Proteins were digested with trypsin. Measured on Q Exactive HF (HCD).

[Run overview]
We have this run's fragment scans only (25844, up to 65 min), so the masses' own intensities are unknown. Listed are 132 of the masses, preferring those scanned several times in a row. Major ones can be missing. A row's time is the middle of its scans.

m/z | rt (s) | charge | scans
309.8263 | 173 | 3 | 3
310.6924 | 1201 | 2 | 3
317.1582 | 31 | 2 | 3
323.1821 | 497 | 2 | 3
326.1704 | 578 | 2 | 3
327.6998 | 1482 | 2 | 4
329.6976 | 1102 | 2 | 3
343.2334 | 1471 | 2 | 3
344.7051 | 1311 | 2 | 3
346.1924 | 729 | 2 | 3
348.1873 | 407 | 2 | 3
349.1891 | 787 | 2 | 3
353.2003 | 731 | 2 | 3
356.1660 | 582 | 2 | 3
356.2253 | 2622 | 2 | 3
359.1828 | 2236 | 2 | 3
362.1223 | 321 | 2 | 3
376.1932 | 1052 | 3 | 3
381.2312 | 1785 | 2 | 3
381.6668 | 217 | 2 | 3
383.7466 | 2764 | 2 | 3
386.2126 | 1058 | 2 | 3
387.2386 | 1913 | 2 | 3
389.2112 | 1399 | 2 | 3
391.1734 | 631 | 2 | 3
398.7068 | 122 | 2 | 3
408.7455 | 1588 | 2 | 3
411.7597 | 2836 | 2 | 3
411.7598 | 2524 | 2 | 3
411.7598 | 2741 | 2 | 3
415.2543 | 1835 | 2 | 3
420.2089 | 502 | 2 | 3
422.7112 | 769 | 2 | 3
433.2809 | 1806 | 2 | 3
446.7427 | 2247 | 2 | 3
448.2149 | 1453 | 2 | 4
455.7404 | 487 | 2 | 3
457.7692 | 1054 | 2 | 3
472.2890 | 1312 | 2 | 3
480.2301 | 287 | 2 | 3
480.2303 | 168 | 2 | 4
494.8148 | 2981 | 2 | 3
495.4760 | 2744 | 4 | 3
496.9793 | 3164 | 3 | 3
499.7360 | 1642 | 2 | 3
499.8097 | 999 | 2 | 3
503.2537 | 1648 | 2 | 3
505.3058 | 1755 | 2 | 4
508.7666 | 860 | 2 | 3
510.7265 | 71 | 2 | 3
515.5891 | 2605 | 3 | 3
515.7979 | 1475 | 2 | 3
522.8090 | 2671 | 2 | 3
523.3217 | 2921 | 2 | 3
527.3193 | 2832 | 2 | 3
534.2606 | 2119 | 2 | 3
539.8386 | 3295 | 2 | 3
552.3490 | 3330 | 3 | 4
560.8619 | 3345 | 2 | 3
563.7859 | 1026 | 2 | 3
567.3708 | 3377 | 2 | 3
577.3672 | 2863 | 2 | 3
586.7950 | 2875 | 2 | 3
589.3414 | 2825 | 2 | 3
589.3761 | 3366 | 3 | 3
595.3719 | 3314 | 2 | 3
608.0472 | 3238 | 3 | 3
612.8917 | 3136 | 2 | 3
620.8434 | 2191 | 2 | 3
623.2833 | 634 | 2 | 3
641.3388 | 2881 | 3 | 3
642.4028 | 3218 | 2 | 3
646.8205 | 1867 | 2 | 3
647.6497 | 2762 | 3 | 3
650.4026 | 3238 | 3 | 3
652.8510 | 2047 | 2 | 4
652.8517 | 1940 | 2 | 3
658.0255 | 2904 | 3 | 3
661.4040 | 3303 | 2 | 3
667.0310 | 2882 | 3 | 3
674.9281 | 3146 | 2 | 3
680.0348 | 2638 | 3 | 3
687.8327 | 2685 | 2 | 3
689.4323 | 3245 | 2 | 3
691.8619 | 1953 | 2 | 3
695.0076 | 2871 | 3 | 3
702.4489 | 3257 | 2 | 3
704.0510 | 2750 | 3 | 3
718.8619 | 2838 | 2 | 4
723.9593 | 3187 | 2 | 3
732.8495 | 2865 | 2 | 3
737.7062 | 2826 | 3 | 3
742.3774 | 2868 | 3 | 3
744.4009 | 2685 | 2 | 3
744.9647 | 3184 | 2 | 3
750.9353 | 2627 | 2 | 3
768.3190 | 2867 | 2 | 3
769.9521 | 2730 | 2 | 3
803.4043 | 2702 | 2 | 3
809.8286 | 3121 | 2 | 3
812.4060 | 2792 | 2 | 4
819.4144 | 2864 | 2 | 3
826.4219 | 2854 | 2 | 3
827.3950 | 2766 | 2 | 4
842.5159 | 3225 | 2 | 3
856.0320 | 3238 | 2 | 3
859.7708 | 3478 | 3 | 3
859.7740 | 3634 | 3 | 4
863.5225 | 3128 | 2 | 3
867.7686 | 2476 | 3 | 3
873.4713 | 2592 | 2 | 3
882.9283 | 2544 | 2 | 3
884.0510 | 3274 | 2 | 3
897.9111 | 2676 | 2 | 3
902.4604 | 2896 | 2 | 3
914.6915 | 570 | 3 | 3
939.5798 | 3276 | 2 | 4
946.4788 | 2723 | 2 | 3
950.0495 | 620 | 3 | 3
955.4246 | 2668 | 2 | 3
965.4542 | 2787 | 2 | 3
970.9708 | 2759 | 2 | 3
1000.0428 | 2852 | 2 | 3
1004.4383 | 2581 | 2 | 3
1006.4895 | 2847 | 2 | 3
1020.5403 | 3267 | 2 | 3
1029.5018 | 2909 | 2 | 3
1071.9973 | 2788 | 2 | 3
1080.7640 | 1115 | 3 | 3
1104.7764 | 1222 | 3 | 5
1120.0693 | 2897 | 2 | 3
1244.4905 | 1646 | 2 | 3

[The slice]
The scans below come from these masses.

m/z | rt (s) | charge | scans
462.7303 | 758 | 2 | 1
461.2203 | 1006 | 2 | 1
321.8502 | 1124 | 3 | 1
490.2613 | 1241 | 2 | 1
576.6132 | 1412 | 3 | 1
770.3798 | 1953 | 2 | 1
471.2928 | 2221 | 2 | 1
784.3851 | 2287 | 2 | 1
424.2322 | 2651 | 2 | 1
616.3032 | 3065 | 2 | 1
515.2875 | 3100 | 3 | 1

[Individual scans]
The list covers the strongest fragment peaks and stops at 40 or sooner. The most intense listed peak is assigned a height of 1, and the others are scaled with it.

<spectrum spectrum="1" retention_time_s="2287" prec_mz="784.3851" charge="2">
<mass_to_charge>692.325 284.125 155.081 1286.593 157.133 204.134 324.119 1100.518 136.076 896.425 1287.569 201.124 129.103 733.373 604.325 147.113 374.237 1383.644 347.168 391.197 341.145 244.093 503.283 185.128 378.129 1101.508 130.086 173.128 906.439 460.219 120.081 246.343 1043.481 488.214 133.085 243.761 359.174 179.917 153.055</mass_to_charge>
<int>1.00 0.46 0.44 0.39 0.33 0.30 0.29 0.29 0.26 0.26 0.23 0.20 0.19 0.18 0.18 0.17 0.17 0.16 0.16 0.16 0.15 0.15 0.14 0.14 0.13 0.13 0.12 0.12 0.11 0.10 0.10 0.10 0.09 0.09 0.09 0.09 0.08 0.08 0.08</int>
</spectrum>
Explained peaks: 120.08 is immonium F | 129.10 is y1-18 | 130.09 is y1-17 | 136.08 is immonium Y | 147.11 is y1 | 155.08 is internal PG | 157.13 is a2 | 185.13 is b2 | 204.13 is y2 | 244.09 is internal GEG | 284.13 is internal PGE | 341.15 is internal PGEG | 374.24 is y4 | 488.21 is internal PGEGF | 503.28 is y5 | 604.33 is y6 | 692.33 is y13^2 | 733.37 is y7 | 896.43 is y8 | 1100.52 is y10 | 1286.59 is y12 | 1383.64 is y13
Putative IDs:
1. LAPGEGFYETEGLGK (confidence 99%)

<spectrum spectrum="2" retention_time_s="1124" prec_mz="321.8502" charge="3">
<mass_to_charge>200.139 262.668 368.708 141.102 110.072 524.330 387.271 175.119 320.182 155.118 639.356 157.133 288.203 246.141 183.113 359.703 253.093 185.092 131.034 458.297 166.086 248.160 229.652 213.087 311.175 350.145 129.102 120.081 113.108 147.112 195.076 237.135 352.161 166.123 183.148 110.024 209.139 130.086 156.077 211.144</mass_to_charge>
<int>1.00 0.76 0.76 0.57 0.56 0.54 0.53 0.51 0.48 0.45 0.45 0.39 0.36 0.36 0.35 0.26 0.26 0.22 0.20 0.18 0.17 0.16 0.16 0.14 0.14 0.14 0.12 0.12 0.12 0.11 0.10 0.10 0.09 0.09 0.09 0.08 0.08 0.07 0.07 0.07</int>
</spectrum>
Explained peaks: 110.07 is immonium H | 175.12 is y1 | 183.15 is internal IP-28 | 185.09 is internal PD-28 | 200.14 is a2 | 209.14 is internal HV-28 | 211.14 is internal IP | 213.09 is internal PD | 237.14 is internal HV | 246.14 is y6^3 | 253.09 is internal DH | 262.67 is y4^2 | 288.20 is y2 | 311.18 is y5-18^2 | 320.18 is y5^2 | 350.15 is internal PDH | 352.16 is internal DHV | 359.70 is y6-18^2 | 368.71 is y6^2 | 387.27 is y3 | 524.33 is y4 | 639.36 is y5
Putative IDs:
1. NIPDHVIR (confidence 99%)

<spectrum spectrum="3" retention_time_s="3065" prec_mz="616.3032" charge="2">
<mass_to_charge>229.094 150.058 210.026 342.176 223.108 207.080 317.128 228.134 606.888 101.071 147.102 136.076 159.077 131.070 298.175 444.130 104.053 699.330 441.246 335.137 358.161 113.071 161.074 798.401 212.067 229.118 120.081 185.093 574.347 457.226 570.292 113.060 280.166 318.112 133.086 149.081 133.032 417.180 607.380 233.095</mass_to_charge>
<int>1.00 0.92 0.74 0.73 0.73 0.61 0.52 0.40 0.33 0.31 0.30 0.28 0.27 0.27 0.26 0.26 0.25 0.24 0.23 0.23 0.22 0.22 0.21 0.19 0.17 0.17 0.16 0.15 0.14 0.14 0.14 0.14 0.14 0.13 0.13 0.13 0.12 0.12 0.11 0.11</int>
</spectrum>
Explained peaks: 101.07 is immonium Q | 104.05 is immonium M | 150.06 is y1 | 207.08 is y2 | 212.07 is b2-17 | 228.13 is internal NI | 229.09 is b2 | 229.12 is internal VE | 317.13 is y3-18 | 318.11 is y3-17 | 335.14 is y3 | 342.18 is b3 | 358.16 is internal VEE | 417.18 is y4-17 | 441.25 is b4 | 457.23 is internal VEEV | 570.29 is b5 | 699.33 is b6 | 798.40 is b7
Putative IDs:
1. NNIVEEVVQGM (confidence 99%)

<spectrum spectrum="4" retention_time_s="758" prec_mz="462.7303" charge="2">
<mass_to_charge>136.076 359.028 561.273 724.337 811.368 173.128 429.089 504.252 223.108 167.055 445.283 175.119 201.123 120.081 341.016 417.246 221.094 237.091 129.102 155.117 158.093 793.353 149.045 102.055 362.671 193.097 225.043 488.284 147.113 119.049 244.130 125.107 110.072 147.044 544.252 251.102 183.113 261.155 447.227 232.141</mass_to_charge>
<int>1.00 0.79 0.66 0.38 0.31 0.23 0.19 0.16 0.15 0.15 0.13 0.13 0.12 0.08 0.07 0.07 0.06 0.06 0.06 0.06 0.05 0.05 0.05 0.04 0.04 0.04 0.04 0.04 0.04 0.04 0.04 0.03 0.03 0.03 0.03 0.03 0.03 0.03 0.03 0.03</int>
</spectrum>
Explained peaks: 136.08 is immonium Y | 158.09 is y1-17 | 173.13 is a2 | 175.12 is y1 | 183.11 is b2-18 | 193.10 is internal YG-28 | 201.12 is b2 | 221.09 is internal YG | 223.11 is internal SY-28 | 232.14 is y2 | 251.10 is internal SY | 362.67 is y7^2 | 447.23 is y4 | 504.25 is y5 | 544.25 is y6-17 | 561.27 is y6 | 724.34 is y7 | 793.35 is y8-18 | 811.37 is y8
Putative IDs:
1. LSYGGSQGR (confidence 99%)

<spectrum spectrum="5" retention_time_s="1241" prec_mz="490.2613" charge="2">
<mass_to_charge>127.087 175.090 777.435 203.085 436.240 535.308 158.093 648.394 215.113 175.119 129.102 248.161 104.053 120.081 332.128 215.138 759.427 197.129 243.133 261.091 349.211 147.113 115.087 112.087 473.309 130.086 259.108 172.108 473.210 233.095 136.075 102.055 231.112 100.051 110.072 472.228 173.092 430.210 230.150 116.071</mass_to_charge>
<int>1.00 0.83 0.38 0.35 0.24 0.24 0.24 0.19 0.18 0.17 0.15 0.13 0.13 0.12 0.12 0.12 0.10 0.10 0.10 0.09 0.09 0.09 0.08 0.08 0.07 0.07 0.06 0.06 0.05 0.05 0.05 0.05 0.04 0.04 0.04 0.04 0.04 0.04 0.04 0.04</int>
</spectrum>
Explained peaks: 102.06 is immonium E | 104.05 is immonium M | 129.10 is y1-18 | 130.09 is y1-17 | 147.11 is y1 | 175.09 is a2 | 203.09 is b2 | 215.14 is internal EI-28 | 230.15 is y2-18 | 233.10 is internal ME-28 | 243.13 is internal EI | 248.16 is y2 | 261.09 is internal ME | 332.13 is b3 | 349.21 is y3 | 436.24 is y4 | 535.31 is y5 | 648.39 is y6 | 759.43 is y7-18 | 777.44 is y7
Putative IDs:
1. AMEIVSTTK (confidence 99%)

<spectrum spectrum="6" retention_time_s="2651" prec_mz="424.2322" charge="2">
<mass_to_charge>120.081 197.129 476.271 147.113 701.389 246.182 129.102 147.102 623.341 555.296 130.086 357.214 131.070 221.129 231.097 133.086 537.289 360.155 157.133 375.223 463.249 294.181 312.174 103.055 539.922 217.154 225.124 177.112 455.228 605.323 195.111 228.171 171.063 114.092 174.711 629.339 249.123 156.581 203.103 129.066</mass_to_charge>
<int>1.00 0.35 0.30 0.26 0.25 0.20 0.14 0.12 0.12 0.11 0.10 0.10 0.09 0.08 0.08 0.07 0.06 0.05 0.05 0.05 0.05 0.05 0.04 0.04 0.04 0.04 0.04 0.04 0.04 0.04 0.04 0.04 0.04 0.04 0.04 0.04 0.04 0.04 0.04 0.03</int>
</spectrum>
Explained peaks: 120.08 is immonium F | 129.10 is y1-18 | 130.09 is y1-17 | 147.11 is y1 | 197.13 is a2 | 203.10 is internal TE-28 | 221.13 is internal FT-28 | 225.12 is b2 | 228.17 is y2-18 | 231.10 is internal TE | 246.18 is y2 | 249.12 is internal FT | 312.17 is y5^2 | 357.21 is y3-18 | 375.22 is y3 | 455.23 is b4-18 | 476.27 is y4 | 623.34 is y5
Putative IDs:
1. [Gln->pyro-Glu]-QLFTEVK (confidence 99%)

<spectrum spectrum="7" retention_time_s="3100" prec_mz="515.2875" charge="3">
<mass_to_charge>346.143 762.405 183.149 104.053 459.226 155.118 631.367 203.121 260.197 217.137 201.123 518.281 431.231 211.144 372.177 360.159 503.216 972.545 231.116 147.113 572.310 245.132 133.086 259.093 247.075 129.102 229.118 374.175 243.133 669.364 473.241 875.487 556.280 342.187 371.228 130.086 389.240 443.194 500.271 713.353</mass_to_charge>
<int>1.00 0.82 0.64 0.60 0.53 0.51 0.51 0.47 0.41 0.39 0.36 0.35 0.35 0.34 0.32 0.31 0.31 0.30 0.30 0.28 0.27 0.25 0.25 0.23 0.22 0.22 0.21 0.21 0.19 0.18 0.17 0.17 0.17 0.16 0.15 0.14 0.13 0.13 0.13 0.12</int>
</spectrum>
Explained peaks: 104.05 is immonium M | 129.10 is y1-18 | 130.09 is y1-17 | 147.11 is y1 | 183.15 is internal IP-28 | 201.12 is internal DI-28 | 203.12 is a2 | 211.14 is internal IP | 217.14 is internal IM-28 | 229.12 is internal DI | 231.12 is b2 | 243.13 is internal IE | 245.13 is internal IM | 247.08 is internal MD | 259.09 is internal EE | 260.20 is y2 | 346.14 is b3 | 360.16 is internal MDI | 371.23 is y3-18 | 372.18 is internal IEE | 374.18 is internal MIE | 389.24 is y3 | 431.23 is a4 | 459.23 is b4 | 473.24 is internal MDII | 500.27 is y4-18 | 503.22 is internal MIEE | 518.28 is y4 | 572.31 is b5 | 631.37 is y5 | 669.36 is b6 | 713.35 is internal PIMIEE | 762.41 is y6 | 875.49 is y7 | 972.55 is y8
Putative IDs:
1. VMDIIPIMIEEIK (confidence 99%)

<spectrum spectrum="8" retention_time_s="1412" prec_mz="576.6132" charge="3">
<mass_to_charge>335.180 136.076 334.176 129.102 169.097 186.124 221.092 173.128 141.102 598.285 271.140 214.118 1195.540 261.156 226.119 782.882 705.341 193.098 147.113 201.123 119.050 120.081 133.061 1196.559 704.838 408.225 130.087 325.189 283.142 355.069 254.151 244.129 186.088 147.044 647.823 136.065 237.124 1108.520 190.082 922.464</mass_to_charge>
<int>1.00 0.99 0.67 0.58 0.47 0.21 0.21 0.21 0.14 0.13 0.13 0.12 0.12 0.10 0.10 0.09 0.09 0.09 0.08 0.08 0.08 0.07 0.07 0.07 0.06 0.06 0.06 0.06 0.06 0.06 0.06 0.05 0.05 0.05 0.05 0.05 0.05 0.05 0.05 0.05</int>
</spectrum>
Explained peaks: 120.08 is immonium F | 129.10 is y1-18 | 130.09 is y1-17 | 136.08 is immonium Y | 147.11 is y1 | 193.10 is a2 | 221.09 is b2 | 244.13 is y2-17 | 261.16 is y2 | 271.14 is internal GVN | 408.23 is y3 | 598.29 is y10^2 | 647.82 is y11^2 | 704.84 is y12^2 | 705.34 is y12^2 iso1 | 782.88 is y14^2 | 922.46 is y7 | 1108.52 is y9
Putative IDs:
1. YGVNVSADKQEEFNK (confidence 99%)

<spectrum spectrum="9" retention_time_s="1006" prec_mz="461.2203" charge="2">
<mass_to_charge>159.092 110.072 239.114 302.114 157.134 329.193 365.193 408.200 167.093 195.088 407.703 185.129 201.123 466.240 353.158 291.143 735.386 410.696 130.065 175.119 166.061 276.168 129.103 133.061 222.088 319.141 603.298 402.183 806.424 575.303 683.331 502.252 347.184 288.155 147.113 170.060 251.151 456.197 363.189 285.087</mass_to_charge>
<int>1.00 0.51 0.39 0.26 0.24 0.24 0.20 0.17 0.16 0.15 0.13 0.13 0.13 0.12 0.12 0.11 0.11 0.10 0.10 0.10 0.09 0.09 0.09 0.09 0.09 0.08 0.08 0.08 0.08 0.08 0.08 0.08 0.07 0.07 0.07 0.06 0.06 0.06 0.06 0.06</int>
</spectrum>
Explained peaks: 110.07 is immonium H | 133.06 is y1 | 159.09 is immonium W | 239.11 is b2 | 251.15 is internal LH | 302.11 is y2-17 | 319.14 is y2 | 353.16 is b3 | 365.19 is internal HNL | 402.18 is y6-17^2 | 410.70 is y6^2 | 456.20 is y3 | 466.24 is b4 | 502.25 is internal HNLH | 575.30 is a5 | 603.30 is b5 | 683.33 is y5
Putative IDs:
1. THNLHWN (confidence 99%)

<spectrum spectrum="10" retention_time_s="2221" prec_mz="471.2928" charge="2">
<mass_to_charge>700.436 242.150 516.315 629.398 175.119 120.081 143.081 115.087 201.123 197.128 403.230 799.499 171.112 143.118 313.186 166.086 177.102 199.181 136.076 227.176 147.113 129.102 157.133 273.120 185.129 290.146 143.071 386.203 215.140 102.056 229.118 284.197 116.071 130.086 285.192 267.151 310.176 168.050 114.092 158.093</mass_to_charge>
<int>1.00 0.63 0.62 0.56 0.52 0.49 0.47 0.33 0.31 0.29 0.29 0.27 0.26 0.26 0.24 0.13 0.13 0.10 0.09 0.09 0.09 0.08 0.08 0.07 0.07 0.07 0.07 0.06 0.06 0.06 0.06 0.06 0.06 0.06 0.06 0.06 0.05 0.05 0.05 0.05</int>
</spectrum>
Explained peaks: 115.09 is a2 | 143.08 is b2 | 143.12 is internal AV-28 | 157.13 is internal AI-28 | 158.09 is y1-17 | 171.11 is internal AV | 175.12 is y1 | 185.13 is internal AI | 199.18 is internal II-28 | 201.12 is internal LD-28 | 227.18 is internal II | 229.12 is internal LD | 242.15 is b3 | 273.12 is y2-17 | 284.20 is internal VAI | 285.19 is a4 | 290.15 is y2 | 313.19 is b4 | 386.20 is y3-17 | 403.23 is y3 | 516.32 is y4 | 629.40 is y5 | 700.44 is y6 | 799.50 is y7
Putative IDs:
1. AAVAIILDR (confidence 99%)

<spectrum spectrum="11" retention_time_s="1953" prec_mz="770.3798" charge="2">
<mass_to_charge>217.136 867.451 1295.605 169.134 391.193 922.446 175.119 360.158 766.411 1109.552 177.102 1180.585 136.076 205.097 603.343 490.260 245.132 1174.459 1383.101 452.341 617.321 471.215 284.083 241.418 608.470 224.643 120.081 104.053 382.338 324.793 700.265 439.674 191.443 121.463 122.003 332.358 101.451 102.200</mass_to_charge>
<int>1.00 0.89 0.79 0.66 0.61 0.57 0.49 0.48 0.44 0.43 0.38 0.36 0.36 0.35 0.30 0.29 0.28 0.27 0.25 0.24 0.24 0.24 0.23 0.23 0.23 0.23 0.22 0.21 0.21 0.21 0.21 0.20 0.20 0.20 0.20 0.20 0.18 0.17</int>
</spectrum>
Explained peaks: 104.05 is immonium M | 136.08 is immonium Y | 175.12 is y1 | 217.14 is a2 | 245.13 is b2 | 360.16 is b3 | 391.19 is y3 | 490.26 is y4 | 603.34 is y5 | 766.41 is y6 | 867.45 is y7 | 1109.55 is y9 | 1180.59 is y10 | 1295.61 is y11
Putative IDs:
1. IMDANQTYLVSER (confidence 99%)

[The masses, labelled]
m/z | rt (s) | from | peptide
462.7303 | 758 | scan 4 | LSYGGSQGR
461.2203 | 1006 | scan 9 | THNLHWN
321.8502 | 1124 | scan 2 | NIPDHVIR
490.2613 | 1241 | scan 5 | AMEIVSTTK
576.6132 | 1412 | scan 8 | YGVNVSADKQEEFNK
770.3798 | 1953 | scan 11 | IMDANQTYLVSER
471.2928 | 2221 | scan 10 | AAVAIILDR
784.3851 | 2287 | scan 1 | LAPGEGFYETEGLGK
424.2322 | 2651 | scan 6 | [Gln->pyro-Glu]-QLFTEVK
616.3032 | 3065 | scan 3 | NNIVEEVVQGM
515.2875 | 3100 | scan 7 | VMDIIPIMIEEIK